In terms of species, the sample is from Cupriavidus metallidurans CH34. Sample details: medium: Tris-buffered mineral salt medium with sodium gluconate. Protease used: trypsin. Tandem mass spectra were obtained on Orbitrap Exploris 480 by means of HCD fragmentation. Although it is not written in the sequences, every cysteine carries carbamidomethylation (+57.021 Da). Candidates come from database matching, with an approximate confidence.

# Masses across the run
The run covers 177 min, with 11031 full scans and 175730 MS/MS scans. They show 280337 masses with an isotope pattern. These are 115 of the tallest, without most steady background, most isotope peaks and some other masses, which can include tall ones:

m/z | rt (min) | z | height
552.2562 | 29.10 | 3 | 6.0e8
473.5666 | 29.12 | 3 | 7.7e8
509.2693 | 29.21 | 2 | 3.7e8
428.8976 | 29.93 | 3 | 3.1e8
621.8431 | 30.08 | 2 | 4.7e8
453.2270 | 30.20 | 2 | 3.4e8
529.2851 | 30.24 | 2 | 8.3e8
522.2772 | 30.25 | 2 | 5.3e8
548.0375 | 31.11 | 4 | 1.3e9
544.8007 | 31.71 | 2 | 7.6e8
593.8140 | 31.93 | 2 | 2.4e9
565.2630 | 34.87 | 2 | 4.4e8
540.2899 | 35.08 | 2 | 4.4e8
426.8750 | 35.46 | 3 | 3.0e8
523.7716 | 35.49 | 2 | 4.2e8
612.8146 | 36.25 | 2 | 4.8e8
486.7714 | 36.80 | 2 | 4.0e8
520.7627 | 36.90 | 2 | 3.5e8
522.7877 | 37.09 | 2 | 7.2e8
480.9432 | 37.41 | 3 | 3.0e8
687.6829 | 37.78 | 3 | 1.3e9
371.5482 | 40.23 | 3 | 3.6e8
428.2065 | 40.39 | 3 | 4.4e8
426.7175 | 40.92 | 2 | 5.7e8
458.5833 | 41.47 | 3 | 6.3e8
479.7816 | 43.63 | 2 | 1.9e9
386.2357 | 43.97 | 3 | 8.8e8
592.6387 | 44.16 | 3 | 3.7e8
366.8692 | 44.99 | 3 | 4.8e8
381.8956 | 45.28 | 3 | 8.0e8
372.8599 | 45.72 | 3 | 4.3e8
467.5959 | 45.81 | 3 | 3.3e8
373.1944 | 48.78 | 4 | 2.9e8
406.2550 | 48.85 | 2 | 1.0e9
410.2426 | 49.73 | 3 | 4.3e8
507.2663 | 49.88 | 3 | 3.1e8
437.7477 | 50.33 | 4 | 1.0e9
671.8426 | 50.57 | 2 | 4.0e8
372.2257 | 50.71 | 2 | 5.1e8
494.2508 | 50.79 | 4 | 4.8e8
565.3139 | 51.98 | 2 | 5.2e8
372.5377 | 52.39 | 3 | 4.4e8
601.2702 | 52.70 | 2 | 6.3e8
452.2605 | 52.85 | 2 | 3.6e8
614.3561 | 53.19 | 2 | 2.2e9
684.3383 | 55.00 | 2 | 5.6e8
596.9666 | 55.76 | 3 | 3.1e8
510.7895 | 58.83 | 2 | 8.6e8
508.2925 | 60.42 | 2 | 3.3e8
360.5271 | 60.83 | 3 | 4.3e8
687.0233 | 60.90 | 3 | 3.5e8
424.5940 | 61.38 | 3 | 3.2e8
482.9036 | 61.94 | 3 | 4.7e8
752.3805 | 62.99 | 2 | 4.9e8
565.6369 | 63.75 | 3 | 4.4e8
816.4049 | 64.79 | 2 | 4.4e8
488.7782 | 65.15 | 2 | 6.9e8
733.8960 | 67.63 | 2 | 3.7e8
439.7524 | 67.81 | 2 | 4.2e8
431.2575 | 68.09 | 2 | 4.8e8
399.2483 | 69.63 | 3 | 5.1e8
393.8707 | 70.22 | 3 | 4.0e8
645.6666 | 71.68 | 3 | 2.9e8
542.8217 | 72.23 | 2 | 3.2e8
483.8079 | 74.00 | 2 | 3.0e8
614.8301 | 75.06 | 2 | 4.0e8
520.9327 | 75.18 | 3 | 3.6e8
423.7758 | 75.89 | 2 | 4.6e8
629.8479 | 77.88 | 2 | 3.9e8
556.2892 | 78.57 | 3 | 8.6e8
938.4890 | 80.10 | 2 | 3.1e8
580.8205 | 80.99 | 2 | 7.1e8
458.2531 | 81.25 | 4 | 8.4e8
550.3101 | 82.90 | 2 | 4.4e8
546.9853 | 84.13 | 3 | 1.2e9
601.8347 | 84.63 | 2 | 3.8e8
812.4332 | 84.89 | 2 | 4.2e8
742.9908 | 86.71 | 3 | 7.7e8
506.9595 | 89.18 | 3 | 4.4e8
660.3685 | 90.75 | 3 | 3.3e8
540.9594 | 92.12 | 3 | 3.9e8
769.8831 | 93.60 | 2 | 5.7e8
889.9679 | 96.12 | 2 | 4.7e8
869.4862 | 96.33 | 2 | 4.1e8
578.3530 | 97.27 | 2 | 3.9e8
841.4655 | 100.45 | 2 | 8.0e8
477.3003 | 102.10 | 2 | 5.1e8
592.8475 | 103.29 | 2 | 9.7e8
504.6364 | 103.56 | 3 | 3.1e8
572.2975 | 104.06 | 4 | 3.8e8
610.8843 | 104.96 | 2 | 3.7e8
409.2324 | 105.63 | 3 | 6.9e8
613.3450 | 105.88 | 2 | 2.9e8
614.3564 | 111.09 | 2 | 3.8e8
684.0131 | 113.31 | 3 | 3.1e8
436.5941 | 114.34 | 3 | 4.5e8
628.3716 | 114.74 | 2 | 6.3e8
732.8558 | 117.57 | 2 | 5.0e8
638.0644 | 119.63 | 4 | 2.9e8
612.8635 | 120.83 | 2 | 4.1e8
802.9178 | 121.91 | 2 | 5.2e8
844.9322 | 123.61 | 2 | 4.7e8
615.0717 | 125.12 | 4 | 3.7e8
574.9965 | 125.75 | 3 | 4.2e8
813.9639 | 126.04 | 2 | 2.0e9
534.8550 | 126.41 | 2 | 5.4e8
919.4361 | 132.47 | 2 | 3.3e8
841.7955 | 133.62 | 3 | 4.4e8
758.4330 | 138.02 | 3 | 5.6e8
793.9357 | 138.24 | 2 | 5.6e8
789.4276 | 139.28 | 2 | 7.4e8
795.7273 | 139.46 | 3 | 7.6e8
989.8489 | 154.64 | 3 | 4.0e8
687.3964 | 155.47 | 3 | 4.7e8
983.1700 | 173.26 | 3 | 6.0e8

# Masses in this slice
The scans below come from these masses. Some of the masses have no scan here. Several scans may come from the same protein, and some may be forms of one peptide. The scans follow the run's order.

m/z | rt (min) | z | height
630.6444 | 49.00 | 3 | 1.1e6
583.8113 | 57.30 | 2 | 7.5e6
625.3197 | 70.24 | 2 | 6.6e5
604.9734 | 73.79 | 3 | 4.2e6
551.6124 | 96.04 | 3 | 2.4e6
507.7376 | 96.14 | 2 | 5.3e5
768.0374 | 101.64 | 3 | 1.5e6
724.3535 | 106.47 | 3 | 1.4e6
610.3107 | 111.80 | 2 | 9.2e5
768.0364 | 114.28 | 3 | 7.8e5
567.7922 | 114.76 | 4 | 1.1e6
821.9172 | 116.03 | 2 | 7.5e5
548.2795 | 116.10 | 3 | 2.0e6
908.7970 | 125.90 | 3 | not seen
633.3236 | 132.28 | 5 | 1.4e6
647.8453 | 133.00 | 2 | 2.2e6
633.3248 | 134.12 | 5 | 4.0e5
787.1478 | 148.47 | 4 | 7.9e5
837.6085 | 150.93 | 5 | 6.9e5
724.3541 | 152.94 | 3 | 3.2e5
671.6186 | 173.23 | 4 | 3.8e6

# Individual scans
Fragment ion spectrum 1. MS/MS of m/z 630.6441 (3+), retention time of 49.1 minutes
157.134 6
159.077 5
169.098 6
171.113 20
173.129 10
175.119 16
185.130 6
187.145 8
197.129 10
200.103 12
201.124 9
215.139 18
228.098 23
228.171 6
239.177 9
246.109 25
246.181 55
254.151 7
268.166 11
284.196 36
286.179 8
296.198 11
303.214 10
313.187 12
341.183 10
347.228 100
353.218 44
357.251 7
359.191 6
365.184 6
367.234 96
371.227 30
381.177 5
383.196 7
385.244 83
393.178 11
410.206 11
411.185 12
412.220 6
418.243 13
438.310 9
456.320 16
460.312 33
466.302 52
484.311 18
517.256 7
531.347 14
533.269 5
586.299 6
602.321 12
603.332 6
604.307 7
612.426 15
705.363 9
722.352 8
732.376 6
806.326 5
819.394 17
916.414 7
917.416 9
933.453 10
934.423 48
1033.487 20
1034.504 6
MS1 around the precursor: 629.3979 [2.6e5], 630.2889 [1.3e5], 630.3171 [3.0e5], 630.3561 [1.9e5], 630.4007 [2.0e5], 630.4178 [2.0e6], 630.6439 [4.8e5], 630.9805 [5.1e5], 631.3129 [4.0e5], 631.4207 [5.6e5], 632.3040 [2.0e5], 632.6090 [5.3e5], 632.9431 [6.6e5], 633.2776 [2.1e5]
Top candidate: no peptide assigned

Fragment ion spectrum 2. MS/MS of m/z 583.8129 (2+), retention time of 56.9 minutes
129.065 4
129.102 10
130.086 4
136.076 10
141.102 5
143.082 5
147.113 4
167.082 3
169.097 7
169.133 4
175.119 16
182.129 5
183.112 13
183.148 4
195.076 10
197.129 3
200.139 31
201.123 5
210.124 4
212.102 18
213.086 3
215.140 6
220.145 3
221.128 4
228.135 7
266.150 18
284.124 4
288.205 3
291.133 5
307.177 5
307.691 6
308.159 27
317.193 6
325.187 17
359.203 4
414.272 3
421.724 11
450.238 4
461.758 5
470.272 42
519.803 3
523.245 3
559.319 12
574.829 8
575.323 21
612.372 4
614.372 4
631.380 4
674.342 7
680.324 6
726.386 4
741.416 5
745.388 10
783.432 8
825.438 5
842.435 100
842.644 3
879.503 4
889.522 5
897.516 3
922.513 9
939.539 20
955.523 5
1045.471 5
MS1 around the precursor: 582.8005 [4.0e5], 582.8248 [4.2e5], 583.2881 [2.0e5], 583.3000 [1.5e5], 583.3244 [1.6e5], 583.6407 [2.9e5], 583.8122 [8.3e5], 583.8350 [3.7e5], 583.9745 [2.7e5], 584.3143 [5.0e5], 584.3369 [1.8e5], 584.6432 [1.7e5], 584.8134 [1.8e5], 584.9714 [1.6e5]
Top candidate: NPLPADIEAAR
Confidence in the match: high, 99%
Could also be: none found
Annotation:
141.102  internal-PA-CO
143.082  internal-AA
169.097  internal-PA
175.119  y1
195.076  b2-NH3
212.102  b2
284.124  internal-PAD
307.177  b3-H2O
308.159  b3-NH3
317.193  y3
325.187  b3
421.724  y8++
559.319  y5
674.342  y6
745.388  y7
842.435  y8
955.523  y9

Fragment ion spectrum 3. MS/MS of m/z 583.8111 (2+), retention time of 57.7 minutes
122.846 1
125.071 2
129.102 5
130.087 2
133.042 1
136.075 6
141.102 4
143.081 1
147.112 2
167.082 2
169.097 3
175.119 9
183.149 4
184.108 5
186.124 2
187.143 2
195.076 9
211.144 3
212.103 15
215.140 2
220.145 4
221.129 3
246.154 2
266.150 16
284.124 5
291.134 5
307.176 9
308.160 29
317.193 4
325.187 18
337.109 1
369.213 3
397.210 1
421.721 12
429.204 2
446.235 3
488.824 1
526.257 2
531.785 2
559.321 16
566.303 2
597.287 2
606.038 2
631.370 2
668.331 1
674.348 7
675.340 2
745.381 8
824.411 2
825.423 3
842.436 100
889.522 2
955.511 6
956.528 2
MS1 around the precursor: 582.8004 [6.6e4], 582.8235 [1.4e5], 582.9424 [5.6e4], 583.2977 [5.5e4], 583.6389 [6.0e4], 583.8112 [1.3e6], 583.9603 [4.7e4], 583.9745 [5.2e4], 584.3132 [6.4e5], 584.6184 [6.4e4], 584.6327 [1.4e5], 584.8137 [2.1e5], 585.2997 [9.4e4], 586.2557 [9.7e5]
The same precursor as scan 2. Shared peaks include that scan's b3, y1, y3, y5, y6, y7, y8 and y8++.
Top candidate: NPLPADIEAAR
Confidence in the match: high, 99%
Could also be: none found
Annotation:
141.102  internal-PA-CO
143.081  internal-AA
169.097  internal-PA
175.119  y1
183.149  internal-PL-CO
184.108  a2
195.076  b2-NH3
211.144  internal-PL
212.103  b2
246.154  y2
284.124  internal-PAD
307.176  b3-H2O
308.160  b3-NH3
317.193  y3
325.187  b3
397.210  internal-LPAD
421.721  y8++
446.235  y4
559.321  y5
597.287  internal-PADIEA
674.348  y6
745.381  y7
842.436  y8

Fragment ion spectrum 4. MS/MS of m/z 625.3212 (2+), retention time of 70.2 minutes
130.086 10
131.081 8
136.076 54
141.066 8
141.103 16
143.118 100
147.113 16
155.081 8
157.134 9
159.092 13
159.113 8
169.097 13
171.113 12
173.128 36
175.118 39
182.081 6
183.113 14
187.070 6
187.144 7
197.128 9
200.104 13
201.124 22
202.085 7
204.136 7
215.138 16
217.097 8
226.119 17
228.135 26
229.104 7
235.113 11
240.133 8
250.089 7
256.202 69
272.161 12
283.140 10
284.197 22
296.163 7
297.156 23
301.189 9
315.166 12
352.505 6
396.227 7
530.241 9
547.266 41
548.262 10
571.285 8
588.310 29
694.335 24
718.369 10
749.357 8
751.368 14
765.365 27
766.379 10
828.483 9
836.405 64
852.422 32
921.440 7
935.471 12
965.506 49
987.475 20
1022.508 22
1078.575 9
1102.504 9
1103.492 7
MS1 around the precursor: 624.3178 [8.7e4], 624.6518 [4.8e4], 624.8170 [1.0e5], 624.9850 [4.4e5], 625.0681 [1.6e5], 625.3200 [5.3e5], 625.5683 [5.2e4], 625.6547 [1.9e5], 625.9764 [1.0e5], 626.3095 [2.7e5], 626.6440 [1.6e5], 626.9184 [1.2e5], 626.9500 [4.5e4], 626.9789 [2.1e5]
Top candidate: LNSVAAFPMSGR
Confidence in the match: high, 99%
Could also be: none found
Annotation:
175.118  y1
228.135  b2
297.156  b3-H2O
315.166  b3
396.227  b4-H2O
530.241  y5-NH3
547.266  y5
694.335  y6
765.365  y7
836.405  y8
935.471  y9
1022.508  y10

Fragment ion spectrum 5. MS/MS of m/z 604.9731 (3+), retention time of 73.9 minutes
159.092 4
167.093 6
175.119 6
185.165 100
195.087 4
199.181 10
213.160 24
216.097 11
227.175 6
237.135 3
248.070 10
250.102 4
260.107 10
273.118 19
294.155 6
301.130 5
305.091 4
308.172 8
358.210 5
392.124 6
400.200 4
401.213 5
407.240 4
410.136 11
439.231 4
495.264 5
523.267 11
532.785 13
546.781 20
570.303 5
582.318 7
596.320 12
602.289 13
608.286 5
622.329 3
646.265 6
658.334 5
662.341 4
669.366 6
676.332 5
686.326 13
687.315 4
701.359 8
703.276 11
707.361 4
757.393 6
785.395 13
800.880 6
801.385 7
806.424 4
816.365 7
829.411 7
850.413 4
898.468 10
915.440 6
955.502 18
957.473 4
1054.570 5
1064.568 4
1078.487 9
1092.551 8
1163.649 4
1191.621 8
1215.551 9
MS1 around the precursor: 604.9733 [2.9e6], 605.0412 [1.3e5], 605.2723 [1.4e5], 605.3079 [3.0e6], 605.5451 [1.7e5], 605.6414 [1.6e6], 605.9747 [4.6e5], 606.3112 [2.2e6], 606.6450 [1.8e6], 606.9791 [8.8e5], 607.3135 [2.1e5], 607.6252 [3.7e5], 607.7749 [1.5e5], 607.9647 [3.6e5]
Top candidate: LLAANGWEQQVSNPER isolated at M+1
Confidence in the match: fairly high, 90%
Could also be: none found
Annotation:
159.092  immonium W
175.119  y1
199.181  a2
227.175  b2
401.213  y3
602.289  y5
701.359  y6
829.411  y7
957.473  y8

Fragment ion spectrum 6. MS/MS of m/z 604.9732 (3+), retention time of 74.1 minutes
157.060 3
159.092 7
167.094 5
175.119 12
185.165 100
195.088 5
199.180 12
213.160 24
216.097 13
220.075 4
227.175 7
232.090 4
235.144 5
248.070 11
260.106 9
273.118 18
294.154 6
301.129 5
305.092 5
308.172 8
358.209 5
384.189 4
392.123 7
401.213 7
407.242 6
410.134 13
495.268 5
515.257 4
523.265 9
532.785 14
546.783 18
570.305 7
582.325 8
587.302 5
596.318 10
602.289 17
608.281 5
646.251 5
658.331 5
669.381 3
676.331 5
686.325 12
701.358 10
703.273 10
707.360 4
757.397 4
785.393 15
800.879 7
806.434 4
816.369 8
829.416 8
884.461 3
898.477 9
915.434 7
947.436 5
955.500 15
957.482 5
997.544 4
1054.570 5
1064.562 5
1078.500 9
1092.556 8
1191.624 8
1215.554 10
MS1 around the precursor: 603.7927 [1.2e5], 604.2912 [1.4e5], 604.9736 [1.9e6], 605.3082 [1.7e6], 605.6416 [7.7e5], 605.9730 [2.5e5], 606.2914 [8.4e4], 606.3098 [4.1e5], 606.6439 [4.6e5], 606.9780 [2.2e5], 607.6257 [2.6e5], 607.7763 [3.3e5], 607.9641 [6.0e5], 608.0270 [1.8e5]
Top candidate: LLAANGWEQQVSNPER isolated at M+1
Confidence in the match: high, 98%
Could also be: none found
Annotation:
159.092  immonium W
175.119  y1
199.180  a2
227.175  b2
384.189  y3-NH3
401.213  y3
515.257  y4
602.289  y5
701.358  y6
829.416  y7
957.482  y8

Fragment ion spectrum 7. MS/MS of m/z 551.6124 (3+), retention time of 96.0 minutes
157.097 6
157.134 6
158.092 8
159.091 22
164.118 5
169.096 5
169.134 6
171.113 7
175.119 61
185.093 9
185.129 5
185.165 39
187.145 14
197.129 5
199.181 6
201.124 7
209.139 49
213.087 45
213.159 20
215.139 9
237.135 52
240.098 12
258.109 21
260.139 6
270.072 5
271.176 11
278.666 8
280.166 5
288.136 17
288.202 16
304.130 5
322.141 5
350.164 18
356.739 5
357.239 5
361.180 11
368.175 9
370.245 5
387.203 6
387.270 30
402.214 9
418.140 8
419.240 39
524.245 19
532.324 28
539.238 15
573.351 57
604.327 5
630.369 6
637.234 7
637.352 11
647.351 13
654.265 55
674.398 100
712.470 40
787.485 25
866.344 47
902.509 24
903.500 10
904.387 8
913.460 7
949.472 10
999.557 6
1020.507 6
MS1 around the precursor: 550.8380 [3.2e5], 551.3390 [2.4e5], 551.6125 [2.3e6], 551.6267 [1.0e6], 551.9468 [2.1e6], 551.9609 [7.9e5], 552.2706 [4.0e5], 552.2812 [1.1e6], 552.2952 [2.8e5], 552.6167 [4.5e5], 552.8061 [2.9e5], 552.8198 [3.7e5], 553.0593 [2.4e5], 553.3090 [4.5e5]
Top candidate: HVMGNDPDITWVLR
Confidence in the match: high, 99%
Could also be: none found
Annotation:
158.092  y1-NH3
159.091  immonium W
175.119  y1
185.093  internal-DP-CO
185.165  internal-VL-CO
187.145  internal-IT-CO
197.129  internal-IT-H2O
209.139  a2
213.087  internal-DP
213.159  internal-VL
215.139  internal-IT
237.135  b2
260.139  internal-TW-CO
271.176  y2-NH3
278.666  y4-NH3++
288.136  internal-TW
288.202  y2
350.164  b3-H2O
368.175  b3
370.245  y3-NH3
387.203  internal-TWV
387.270  y3
418.140  internal-MGND
539.238  b5
573.351  y4
637.234  b6-NH3
654.265  b6
674.398  y5
787.485  y6
866.344  b8
902.509  y7
999.557  y8

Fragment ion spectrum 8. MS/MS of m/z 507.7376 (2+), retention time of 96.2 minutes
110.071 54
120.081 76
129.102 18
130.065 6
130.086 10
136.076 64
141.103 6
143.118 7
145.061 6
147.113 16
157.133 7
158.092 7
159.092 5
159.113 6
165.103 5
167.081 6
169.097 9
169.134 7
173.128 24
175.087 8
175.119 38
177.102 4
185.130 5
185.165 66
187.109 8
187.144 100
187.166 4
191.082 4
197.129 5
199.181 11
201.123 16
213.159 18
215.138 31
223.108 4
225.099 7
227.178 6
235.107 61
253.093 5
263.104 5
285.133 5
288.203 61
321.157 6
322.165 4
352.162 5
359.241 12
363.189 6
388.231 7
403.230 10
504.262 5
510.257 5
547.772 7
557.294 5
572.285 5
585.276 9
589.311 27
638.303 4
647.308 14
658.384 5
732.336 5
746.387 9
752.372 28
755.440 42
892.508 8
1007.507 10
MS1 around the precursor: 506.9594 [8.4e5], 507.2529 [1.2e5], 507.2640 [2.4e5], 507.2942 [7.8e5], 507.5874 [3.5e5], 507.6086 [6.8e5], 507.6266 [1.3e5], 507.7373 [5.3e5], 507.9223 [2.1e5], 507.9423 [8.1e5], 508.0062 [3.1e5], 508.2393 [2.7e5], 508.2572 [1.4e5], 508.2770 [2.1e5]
Top candidate: DFYWDIR
Confidence in the match: high, 98%
Could also be: none found
Annotation:
120.081  immonium F
136.076  immonium Y
158.092  y1-NH3
159.092  immonium W
175.119  y1
235.107  a2
263.104  b2
288.203  y2
403.230  y3
572.285  y4-NH3
589.311  y4
752.372  y5

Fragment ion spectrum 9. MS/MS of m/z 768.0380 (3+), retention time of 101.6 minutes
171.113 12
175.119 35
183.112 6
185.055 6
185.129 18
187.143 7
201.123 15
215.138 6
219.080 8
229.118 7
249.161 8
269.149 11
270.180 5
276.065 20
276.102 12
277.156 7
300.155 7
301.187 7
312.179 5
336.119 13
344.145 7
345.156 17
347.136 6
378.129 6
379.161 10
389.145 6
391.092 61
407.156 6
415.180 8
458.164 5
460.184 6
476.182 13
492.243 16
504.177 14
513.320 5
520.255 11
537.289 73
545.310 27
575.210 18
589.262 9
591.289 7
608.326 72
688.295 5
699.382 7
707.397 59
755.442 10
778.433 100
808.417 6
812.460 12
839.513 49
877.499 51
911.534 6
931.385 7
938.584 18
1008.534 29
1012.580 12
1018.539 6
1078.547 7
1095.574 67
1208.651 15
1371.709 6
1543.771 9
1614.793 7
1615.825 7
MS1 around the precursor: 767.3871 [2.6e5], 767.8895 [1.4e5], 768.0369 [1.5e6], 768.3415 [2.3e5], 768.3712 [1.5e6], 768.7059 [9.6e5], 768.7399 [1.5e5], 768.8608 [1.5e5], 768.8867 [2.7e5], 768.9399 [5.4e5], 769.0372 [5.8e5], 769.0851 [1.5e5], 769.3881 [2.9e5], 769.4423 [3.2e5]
Top candidate: ALCDDIAN[Deamidated]GYISMVAVAPQHR
Confidence in the match: fairly high, 95%
Could also be: none found
Annotation:
171.113  internal-VA
175.119  y1
183.112  internal-IS-H2O
185.129  b2
201.123  internal-IS
219.080  internal-SM
229.118  internal-DI
249.161  internal-YI-CO
269.149  y4++
270.180  internal-VAV
276.065  internal-CD
277.156  internal-YI
300.155  internal-DIA
312.179  y2
336.119  internal-N[Deamidated]GY
344.145  internal-DDI
345.156  b3
389.145  internal-LCD
391.092  internal-CDD
407.156  internal-AN[Deamidated]GY
415.180  internal-DDIA
460.184  b4
504.177  internal-LCDD
520.255  y4-NH3
537.289  y4
575.210  b5
591.289  y5-NH3
608.326  y5
688.295  b6
707.397  y6
778.433  y7
877.499  y8
931.385  b9
1008.534  y9
1078.547  y10-NH3
1095.574  y10
1208.651  y11
1371.709  y12
1543.771  y14
1614.793  y15

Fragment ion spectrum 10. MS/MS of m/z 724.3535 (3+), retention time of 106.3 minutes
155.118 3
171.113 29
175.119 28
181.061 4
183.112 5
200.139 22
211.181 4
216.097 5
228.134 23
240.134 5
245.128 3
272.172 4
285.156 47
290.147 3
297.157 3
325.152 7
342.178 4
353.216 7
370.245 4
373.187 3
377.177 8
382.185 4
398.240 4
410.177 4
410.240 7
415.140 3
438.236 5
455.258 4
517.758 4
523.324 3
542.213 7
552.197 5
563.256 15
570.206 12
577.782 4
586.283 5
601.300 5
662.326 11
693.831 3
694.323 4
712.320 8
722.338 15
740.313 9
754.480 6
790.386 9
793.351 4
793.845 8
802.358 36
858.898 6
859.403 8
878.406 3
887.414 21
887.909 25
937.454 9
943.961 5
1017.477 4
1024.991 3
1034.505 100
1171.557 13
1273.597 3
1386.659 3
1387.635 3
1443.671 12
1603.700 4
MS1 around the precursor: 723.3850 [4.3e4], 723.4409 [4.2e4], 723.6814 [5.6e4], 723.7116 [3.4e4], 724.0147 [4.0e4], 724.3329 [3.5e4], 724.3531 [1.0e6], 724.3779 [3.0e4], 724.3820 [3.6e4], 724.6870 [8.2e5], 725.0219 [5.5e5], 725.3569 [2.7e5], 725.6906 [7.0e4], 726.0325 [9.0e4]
Top candidate: GLNLGICGGGTHPFQVWSDR
Confidence in the match: high, 99%
Could also be: none found
Annotation:
171.113  b2
175.119  y1
200.139  internal-LN-CO
216.097  internal-GGT
228.134  internal-LN
245.128  internal-PF
285.156  b3
290.147  y2
370.245  a4
373.187  internal-PFQ
377.177  y3
382.185  internal-HPF
398.240  b4
438.236  b5-NH3
455.258  b5
517.758  y8++
563.256  y4
577.782  y9-NH3++
586.283  y9++
662.326  y5
693.831  y12++
722.338  y13++
790.386  y6
793.351  y14-H2O++
793.845  y14-NH3++
802.358  y14++
858.898  y15++
859.403  y15++ isotope
878.406  y16-H2O++
887.414  y16++
887.909  y16++ isotope
937.454  y7
943.961  y17++
1017.477  y8-NH3
1034.505  y8
1171.557  y9
1386.659  y12
1443.671  y13
1603.700  y14

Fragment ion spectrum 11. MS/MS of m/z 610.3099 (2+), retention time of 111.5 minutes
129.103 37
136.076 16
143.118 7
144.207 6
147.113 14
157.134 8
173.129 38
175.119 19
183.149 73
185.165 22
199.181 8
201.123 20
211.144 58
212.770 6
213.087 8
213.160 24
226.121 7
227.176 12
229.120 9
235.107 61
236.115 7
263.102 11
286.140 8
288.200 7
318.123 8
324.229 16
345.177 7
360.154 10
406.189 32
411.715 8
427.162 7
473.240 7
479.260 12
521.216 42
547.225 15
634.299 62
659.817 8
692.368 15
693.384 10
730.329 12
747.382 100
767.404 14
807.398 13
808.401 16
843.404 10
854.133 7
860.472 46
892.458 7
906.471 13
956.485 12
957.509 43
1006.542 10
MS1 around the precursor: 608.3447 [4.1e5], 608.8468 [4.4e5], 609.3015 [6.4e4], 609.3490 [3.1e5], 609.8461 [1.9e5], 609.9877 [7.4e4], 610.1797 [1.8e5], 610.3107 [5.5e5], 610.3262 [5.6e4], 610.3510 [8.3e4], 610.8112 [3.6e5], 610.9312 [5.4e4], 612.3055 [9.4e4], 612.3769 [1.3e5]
Top candidate: DFPLLIDACR
Confidence in the match: high, 99%
Could also be: none found
Annotation:
175.119  y1
183.149  internal-PL-CO
199.181  internal-LL-CO
201.123  internal-ID-CO
211.144  internal-PL
227.176  internal-LL
229.120  internal-ID
235.107  a2
263.102  b2
318.123  y2-NH3
324.229  internal-PLL
360.154  b3
406.189  y3
473.240  b4
479.260  y8++
521.216  y4
634.299  y5
747.382  y6
860.472  y7
957.509  y8

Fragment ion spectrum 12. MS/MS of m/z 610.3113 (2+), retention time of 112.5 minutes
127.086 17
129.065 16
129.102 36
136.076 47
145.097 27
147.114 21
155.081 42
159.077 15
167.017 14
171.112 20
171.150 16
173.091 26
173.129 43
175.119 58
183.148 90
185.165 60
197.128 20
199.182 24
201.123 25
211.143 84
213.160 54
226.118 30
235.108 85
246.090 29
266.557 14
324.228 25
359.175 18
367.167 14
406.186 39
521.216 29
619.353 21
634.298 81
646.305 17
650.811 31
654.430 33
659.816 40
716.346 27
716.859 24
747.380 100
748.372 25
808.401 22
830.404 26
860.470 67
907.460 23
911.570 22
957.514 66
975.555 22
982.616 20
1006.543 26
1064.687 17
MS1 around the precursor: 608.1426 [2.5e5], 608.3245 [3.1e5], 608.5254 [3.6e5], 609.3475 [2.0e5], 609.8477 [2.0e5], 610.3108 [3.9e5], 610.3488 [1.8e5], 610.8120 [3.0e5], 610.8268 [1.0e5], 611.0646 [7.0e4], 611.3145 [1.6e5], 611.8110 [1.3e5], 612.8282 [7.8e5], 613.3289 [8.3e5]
Same precursor as scan 11. The peaks in common include scan 11's y1, y3, y4, y5, y6, y7 and y8.
Top candidate: DFPLLIDACR
Confidence in the match: high, 99%
Could also be: none found
Annotation:
175.119  y1
235.108  a2
324.228  internal-PLL
406.186  y3
521.216  y4
634.298  y5
747.380  y6
860.470  y7
957.514  y8

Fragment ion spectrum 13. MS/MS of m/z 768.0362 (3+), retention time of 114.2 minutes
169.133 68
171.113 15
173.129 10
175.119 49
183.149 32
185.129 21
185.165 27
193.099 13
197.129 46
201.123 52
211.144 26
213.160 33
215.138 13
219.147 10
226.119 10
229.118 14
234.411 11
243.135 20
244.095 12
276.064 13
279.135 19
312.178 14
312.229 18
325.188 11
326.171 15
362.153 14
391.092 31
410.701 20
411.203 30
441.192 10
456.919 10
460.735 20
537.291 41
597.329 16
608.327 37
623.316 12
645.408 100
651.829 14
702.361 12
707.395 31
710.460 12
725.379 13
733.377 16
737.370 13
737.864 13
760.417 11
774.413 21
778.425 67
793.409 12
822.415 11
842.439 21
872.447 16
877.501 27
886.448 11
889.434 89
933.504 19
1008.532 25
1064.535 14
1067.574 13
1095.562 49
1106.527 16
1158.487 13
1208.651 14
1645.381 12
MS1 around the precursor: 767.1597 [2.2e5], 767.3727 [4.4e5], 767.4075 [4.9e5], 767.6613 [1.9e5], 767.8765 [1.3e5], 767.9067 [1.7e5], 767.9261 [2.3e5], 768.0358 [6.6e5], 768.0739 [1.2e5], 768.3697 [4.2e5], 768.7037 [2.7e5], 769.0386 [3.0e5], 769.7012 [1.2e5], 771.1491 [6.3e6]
Same precursor as scan 9, but 13 min later. The peaks in common include that scan's y4, y5, y6, y7, y8, y9, y10 and y11.
Top candidate: ALCDDIAN[Deamidated]GYISMVAVAPQHR
Confidence in the match: fairly high, 90%
Could also be: none found
Annotation:
175.119  y1
185.129  b2
244.095  internal-AN[Deamidated]G
312.178  y2
391.092  internal-CDD
537.291  y4
608.327  y5
707.395  y6
778.425  y7
877.501  y8
1008.532  y9
1095.562  y10
1208.651  y11

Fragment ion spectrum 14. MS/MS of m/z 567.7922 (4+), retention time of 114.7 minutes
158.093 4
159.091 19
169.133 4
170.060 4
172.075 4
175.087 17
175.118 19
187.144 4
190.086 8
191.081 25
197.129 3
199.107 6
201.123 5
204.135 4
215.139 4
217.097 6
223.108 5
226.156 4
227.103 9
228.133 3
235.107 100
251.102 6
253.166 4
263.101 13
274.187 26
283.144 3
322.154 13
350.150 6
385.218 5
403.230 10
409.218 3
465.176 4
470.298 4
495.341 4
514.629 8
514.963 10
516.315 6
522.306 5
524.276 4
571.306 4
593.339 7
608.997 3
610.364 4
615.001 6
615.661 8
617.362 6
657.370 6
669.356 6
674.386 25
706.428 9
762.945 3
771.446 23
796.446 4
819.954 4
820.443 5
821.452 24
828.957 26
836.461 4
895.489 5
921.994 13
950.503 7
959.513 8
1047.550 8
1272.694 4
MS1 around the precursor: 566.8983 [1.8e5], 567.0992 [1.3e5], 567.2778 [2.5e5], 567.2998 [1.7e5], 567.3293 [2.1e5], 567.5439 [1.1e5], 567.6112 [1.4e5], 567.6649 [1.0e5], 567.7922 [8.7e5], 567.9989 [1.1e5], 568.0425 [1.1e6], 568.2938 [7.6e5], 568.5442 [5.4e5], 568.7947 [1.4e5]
Top candidate: DFYWDIRPKPEFGTIEVR
Confidence in the match: high, 99%
Could also be: none found
Annotation:
158.093  y1-NH3
159.091  immonium W
175.118  y1
187.144  internal-TI-CO
197.129  internal-TI-H2O
199.107  internal-PE-CO
215.139  internal-TI
226.156  internal-PK
227.103  internal-PE
235.107  a2
263.101  b2
274.187  y2
322.154  internal-YW-CO
350.150  internal-YW
385.218  y3-H2O
403.230  y3
465.176  internal-YWD
495.341  internal-IRPK
514.629  y13+++
514.963  y13+++ isotope
516.315  y4
524.276  y9++
615.001  y15+++
617.362  y5
669.356  y16+++
674.386  y6
771.446  y13++
819.954  y14-H2O++
820.443  y14-NH3++
821.452  y7
828.957  y14++
921.994  y15++
950.503  y8
1047.550  y9
1272.694  y11

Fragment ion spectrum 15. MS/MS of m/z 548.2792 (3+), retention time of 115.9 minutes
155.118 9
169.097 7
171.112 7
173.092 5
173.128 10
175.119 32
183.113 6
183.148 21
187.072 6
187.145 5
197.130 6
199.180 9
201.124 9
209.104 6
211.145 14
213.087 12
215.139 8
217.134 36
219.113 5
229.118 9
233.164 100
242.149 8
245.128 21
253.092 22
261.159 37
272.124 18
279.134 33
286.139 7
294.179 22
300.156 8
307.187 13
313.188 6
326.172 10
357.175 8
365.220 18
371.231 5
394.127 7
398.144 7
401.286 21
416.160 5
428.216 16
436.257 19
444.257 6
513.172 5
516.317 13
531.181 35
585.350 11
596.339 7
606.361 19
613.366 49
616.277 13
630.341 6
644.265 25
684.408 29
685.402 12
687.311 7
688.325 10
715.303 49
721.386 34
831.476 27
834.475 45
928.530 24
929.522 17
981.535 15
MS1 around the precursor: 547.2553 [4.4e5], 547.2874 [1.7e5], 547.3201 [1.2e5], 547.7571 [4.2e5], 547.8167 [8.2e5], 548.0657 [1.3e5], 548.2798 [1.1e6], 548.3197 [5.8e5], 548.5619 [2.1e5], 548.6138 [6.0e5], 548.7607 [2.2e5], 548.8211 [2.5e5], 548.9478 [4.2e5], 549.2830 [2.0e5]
Top candidate: HDYDLAPFAPDLLR
Confidence in the match: high, 99%
Could also be: none found
Annotation:
175.119  y1
253.092  b2
300.156  internal-DLA
307.187  y5++
326.172  internal-PDL
398.144  b3-H2O
401.286  y3
416.160  b3
513.172  b4-H2O
516.317  y4
531.181  b4
596.339  y5-NH3
613.366  y5
644.265  b5
684.408  y6
687.311  a6
715.303  b6
831.476  y7
928.530  y8

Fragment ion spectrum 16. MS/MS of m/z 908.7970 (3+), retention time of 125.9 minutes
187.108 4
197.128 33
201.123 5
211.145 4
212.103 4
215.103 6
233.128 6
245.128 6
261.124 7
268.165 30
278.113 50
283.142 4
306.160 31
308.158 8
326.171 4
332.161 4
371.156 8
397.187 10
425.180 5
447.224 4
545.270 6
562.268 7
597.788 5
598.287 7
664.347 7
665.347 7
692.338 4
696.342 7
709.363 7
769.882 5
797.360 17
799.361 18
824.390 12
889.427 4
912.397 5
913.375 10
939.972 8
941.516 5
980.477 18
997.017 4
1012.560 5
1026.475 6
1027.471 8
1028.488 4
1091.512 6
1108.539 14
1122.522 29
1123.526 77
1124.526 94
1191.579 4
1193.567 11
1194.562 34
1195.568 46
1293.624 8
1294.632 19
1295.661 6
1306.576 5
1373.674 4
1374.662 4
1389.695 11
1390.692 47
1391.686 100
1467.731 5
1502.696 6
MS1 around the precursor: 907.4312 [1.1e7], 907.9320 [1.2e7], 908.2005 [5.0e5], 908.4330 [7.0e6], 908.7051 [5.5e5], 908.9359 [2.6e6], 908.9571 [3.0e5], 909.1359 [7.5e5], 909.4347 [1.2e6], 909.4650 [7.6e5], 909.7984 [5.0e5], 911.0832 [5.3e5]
Top candidate: YVPHFIALAASSPYVQGVDTGFASAR
Confidence in the match: fairly high, 90%
Could also be: none found
Annotation:
245.128  b2-H2O
692.338  y7-NH3
709.363  y7
824.390  y8
939.972  y19-H2O++
941.516  b8
980.477  y10
1012.560  b9
1091.512  y11-NH3
1108.539  y11
1467.731  y14

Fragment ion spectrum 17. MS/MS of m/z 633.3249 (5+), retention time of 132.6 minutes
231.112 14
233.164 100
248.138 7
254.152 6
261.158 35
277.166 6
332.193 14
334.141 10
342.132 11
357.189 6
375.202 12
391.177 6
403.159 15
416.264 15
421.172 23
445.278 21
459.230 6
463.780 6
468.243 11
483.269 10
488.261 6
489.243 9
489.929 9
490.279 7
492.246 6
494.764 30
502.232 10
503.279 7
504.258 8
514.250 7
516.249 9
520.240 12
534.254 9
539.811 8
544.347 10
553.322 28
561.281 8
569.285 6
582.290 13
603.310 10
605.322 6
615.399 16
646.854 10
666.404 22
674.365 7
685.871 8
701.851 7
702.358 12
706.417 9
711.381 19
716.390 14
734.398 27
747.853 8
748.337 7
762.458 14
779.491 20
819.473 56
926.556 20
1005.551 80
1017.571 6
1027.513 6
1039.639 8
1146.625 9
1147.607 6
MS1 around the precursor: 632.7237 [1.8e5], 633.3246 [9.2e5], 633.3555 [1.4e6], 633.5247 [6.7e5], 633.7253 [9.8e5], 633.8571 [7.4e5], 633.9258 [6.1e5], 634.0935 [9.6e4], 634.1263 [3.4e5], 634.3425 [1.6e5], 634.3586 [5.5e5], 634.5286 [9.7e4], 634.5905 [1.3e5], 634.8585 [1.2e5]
Top candidate: QFTVFGQHVHIGCPSPDESLFLLHAIGR
Confidence in the match: fairly high, 90%
Could also be: none found
Annotation:
248.138  a2
277.166  y5++
342.132  internal-PDE
416.264  y4
459.230  b4-NH3
463.780  y8++
489.929  y13+++
514.250  b9-NH3++
553.322  y5
582.290  b10-H2O++
666.404  y6
685.871  y12++
734.398  y13++
747.853  b13-NH3++
762.458  y7-NH3
779.491  y7
926.556  y8
1027.513  b9-NH3
1039.639  y9
Another precursor seems to contribute: FIWGFAVIANK, charge 2, m/z 633.36; its peaks: b2 261.158, y3 332.193, y4 445.278, b4 504.258, y5 544.347, y8 819.473, b9 1005.551

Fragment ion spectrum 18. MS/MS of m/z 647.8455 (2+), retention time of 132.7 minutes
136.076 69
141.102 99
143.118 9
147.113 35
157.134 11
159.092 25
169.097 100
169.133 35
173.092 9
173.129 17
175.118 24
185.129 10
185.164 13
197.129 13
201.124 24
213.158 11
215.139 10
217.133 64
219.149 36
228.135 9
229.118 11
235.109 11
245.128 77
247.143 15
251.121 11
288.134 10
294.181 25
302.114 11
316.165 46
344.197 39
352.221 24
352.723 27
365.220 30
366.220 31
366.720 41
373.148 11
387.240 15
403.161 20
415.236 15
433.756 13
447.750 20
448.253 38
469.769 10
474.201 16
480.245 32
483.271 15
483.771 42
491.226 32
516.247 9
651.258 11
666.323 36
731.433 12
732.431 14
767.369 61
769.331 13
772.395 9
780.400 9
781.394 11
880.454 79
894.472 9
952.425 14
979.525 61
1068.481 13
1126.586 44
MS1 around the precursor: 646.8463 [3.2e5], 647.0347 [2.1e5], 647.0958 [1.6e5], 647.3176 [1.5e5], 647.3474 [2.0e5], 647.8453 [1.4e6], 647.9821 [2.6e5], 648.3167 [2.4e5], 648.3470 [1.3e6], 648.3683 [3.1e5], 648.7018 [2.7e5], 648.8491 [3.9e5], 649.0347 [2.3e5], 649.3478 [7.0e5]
Top candidate: APFVLTWDAFK
Confidence in the match: high, 99%
Could also be: none found
Annotation:
141.102  a2
147.113  y1
159.092  immonium W
169.097  b2
185.164  internal-VL-CO
197.129  internal-LT-H2O
213.158  internal-VL
215.139  internal-LT
217.133  internal-PF-CO
219.149  internal-FV-CO
245.128  internal-PF
247.143  internal-FV
288.134  internal-TW
294.181  y2
302.114  internal-WD
316.165  b3
344.197  internal-PFV
365.220  y3
373.148  internal-WDA
387.240  a4
403.161  internal-TWD
415.236  b4
474.201  internal-TWDA
480.245  y4
516.247  internal-LTWD
666.323  y5
767.369  y6
880.454  y7
979.525  y8
1126.586  y9

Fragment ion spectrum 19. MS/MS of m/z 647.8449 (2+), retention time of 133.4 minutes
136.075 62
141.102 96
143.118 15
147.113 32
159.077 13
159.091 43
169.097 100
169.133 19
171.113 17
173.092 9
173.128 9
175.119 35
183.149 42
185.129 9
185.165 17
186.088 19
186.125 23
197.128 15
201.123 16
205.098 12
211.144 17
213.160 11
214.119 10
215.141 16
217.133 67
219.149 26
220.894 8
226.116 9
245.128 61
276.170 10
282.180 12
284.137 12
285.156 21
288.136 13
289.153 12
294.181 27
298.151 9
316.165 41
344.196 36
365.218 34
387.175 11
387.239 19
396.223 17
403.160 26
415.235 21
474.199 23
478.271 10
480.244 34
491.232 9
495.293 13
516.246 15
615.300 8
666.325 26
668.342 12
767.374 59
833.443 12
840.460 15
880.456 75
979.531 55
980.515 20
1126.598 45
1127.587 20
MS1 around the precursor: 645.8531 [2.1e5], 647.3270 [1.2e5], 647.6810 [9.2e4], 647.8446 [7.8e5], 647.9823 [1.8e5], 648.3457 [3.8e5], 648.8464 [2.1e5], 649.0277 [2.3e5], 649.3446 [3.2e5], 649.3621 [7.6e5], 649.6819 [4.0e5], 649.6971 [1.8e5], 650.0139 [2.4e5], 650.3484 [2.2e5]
Same precursor as scan 18. Recurring here: scan 18's y2, y3, y4, y5, y6, y7, y8 and y9.
Top candidate: APFVLTWDAFK
Confidence in the match: high, 99%
Could also be: none found
Annotation:
141.102  a2
147.113  y1
159.091  immonium W
169.097  b2
185.165  internal-VL-CO
197.128  internal-LT-H2O
213.160  internal-VL
215.141  internal-LT
217.133  internal-PF-CO
245.128  internal-PF
276.170  y2-H2O
288.136  internal-TW
294.181  y2
298.151  b3-H2O
316.165  b3
344.196  internal-PFV
365.218  y3
387.239  a4
403.160  internal-TWD
415.235  b4
474.199  internal-TWDA
480.244  y4
516.246  internal-LTWD
666.325  y5
767.374  y6
880.456  y7
979.531  y8
1126.598  y9

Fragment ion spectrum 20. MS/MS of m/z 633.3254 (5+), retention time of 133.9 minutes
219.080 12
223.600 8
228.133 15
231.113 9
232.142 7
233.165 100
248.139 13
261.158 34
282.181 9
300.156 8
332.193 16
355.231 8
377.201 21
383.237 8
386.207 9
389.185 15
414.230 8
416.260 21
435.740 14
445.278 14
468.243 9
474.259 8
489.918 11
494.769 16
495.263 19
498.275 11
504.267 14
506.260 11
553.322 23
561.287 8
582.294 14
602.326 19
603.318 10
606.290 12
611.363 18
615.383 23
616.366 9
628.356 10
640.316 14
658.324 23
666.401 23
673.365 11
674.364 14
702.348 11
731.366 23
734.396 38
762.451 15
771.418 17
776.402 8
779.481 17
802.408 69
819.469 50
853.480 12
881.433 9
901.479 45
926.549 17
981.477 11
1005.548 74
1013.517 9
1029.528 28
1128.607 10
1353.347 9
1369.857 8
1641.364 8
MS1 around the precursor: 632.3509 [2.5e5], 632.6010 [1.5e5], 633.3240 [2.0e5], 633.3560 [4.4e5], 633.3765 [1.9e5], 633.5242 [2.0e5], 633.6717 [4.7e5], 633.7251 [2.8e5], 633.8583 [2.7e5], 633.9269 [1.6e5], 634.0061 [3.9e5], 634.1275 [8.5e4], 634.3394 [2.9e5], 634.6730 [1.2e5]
The same precursor as scan 17. Recurring here: that scan's y4, y5, y6, y7, y8 and y13++.
Top candidate: QFTVFGQHVHIGCPSPDESLFLLHAIGR
Confidence in the match: fairly high, 90%
Could also be: none found
Annotation:
232.142  y2
248.139  a2
416.260  y4
553.322  y5
582.294  b10-H2O++
606.290  b5-NH3
628.356  y11++
666.401  y6
734.396  y13++
762.451  y7-NH3
779.481  y7
926.549  y8
Another precursor seems to contribute: M[Oxidation]AGLPATLVQVAEQDALR, charge 3, m/z 633.67; its peaks: b2 219.080, b4 389.185, y5 602.326, y6 731.366, y9 1029.528

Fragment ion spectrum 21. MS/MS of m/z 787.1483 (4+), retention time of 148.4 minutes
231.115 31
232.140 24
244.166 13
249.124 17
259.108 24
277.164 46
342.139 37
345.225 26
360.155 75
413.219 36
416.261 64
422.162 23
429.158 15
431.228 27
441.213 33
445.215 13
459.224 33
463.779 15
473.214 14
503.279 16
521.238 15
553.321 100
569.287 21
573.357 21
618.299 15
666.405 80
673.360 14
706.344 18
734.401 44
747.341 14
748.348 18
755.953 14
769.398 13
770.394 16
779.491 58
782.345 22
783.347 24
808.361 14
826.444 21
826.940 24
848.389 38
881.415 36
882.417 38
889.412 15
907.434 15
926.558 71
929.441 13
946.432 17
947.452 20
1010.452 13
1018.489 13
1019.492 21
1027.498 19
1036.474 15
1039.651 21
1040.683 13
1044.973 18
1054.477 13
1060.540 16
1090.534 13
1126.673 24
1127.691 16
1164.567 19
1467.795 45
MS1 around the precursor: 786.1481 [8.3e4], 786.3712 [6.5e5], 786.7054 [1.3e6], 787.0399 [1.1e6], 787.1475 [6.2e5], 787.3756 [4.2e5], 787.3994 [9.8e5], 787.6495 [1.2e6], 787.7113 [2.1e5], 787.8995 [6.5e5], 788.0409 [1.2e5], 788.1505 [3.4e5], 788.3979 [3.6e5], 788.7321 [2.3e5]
Against scan 17, the neutral mass is about 17.02 Da lighter. The peaks in common include that scan's y4, y5, y5++, y6, y7, y8, y8++ and y13++.
Top candidate: [Gln->pyro-Glu]-QFTVFGQHVHIGCPSPDESLFLLHAIGR
Confidence in the match: high, 99%
Could also be: none found
Annotation:
231.115  a2
232.140  y2
249.124  internal-FT
259.108  b2
277.164  y5++
345.225  y3
360.155  b3
416.261  y4
429.158  internal-SPDE
431.228  a4
441.213  b4-H2O
459.224  b4
463.779  y8++
553.321  y5
666.405  y6
734.401  y13++
769.398  y14-NH3++
779.491  y7
826.444  y15++
826.940  y15++ isotope
926.558  y8
1010.452  b18++
1027.498  b9
1044.973  b19-H2O++
1126.673  y10
1164.567  b10
1467.795  y13

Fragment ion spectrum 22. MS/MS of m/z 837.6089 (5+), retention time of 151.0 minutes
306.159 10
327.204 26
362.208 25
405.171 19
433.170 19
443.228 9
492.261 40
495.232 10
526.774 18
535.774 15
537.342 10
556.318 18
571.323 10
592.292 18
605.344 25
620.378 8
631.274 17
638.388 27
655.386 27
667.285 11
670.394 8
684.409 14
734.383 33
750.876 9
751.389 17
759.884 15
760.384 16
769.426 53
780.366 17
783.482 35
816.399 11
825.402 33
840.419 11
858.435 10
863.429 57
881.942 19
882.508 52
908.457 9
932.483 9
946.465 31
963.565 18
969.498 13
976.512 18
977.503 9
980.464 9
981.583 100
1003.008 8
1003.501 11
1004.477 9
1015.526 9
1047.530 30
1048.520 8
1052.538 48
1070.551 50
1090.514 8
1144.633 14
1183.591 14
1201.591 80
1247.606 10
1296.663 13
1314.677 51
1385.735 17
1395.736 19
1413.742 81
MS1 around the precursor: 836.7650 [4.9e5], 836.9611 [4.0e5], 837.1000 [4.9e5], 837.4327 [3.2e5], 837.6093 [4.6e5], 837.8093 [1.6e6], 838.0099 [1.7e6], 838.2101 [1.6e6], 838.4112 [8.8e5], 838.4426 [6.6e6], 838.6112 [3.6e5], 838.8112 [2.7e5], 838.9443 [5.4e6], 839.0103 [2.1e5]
Top candidate: GTQHAGDIKPEISPSMIEISTGICHDYAQALEELSVMR
Confidence in the match: fairly high, 90%
Could also be: none found
Annotation:
306.159  y2
492.261  y4
495.232  b5
605.344  y5
667.285  b7
734.383  y6
750.876  b15-H2O++
759.884  b15++
760.384  b15++ isotope
780.366  b8
816.399  b16-H2O++
825.402  b16++
863.429  y7
881.942  b17++
908.457  b9
946.465  b18++
976.512  y8
1003.008  b19++
1003.501  b19++ isotope
1090.514  y19++

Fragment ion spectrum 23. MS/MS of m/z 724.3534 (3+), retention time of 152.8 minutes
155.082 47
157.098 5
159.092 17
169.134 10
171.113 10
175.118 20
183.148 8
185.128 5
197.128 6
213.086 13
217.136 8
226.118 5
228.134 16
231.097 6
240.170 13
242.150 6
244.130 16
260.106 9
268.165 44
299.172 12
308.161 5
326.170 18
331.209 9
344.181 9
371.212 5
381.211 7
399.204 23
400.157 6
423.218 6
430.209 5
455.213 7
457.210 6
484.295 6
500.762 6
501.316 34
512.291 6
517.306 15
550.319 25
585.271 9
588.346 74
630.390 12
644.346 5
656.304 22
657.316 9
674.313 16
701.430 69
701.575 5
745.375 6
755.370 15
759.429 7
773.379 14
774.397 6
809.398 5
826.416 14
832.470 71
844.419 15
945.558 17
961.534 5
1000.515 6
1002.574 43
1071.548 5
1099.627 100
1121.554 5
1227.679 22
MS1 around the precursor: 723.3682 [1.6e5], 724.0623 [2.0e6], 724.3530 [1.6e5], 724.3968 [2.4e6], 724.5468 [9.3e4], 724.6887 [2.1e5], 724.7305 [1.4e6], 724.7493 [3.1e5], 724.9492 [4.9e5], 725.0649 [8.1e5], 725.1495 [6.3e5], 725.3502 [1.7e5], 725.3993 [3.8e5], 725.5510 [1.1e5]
Top candidate: GLNLGICGGGTHPFQVWSDR
Confidence in the match: low, 60%
Could also be: none found
Annotation:
159.092  immonium W
171.113  b2
175.118  y1
381.211  b4-NH3
656.304  y11-H2O++
755.370  b15++
Another precursor seems to contribute: ETLMQAVAVGAPGLMISGIGVR, charge 3, m/z 724.06; its peaks: b2 231.097, y3 331.209, b3 344.181, y5 501.316, y6 588.346, y7 701.430, y8 832.470, b8 844.419, y9 945.558, b10 1000.515, y10 1002.574, b11 1071.548, y11 1099.627, y13 1227.679

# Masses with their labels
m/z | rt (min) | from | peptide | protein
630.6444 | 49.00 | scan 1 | not assigned | -
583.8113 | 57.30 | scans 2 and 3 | NPLPADIEAAR | GCN5-related N-acetyltransferase (Q1LAT3)
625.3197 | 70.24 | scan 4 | LNSVAAFPMSGR | Rmet_3485
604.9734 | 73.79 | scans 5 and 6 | LLAANGWEQQVSNPER isolated at M+1 | GCN5-related N-acetyltransferase (Q1LAT3)
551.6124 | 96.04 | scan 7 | HVMGNDPDITWVLR | GCN5-related N-acetyltransferase (Q1LAT3)
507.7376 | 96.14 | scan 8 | DFYWDIR | Rmet_3485
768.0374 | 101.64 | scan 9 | ALCDDIAN[Deamidated]GYISMVAVAPQHR | GCN5-related N-acetyltransferase (Q1LAT3)
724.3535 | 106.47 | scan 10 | GLNLGICGGGTHPFQVWSDR | Rmet_3485
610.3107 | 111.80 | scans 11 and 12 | DFPLLIDACR | cbiX
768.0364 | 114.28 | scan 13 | ALCDDIAN[Deamidated]GYISMVAVAPQHR | GCN5-related N-acetyltransferase (Q1LAT3)
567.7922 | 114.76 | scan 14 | DFYWDIRPKPEFGTIEVR | Rmet_3485
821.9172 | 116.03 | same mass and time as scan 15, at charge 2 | HDYDLAPFAPDLLR | Rmet_3485
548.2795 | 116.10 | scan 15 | HDYDLAPFAPDLLR | Rmet_3485
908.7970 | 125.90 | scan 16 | YVPHFIALAASSPYVQGVDTGFASAR | Rmet_3485
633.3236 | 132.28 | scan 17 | QFTVFGQHVHIGCPSPDESLFLLHAIGR | Rmet_3485
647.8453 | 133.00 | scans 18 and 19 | APFVLTWDAFK | Rmet_3485
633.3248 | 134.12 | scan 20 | QFTVFGQHVHIGCPSPDESLFLLHAIGR | Rmet_3485
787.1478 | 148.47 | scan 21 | [Gln->pyro-Glu]-QFTVFGQHVHIGCPSPDESLFLLHAIGR | Rmet_3485
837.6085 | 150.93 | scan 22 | GTQHAGDIKPEISPSMIEISTGICHDYAQALEELSVMR | Rmet_3485
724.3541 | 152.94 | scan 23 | GLNLGICGGGTHPFQVWSDR (uncertain) | Rmet_3485, if the peptide is right
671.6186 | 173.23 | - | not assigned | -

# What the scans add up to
- Scans 2, 3, 5, 6, 7, 9 and 13: 4 peptides of GCN5-related N-acetyltransferase (Rmet_5884, Q1LAT3). These scans cover residues 5-15, 17-32, 58-78 and 89-102 of its 129 residues.
- Scans 4, 8, 10, 14, 15, 16, 17, 18, 19, 20, 21 and 22: 9 peptides of Putative glutamate--cysteine ligase 2 (Rmet_3485, Q1LHL9). These scans cover residues 26-39, 43-80, 89-108, 129-205 and 222-239 of its 372 residues. Scan 23 may belong here too.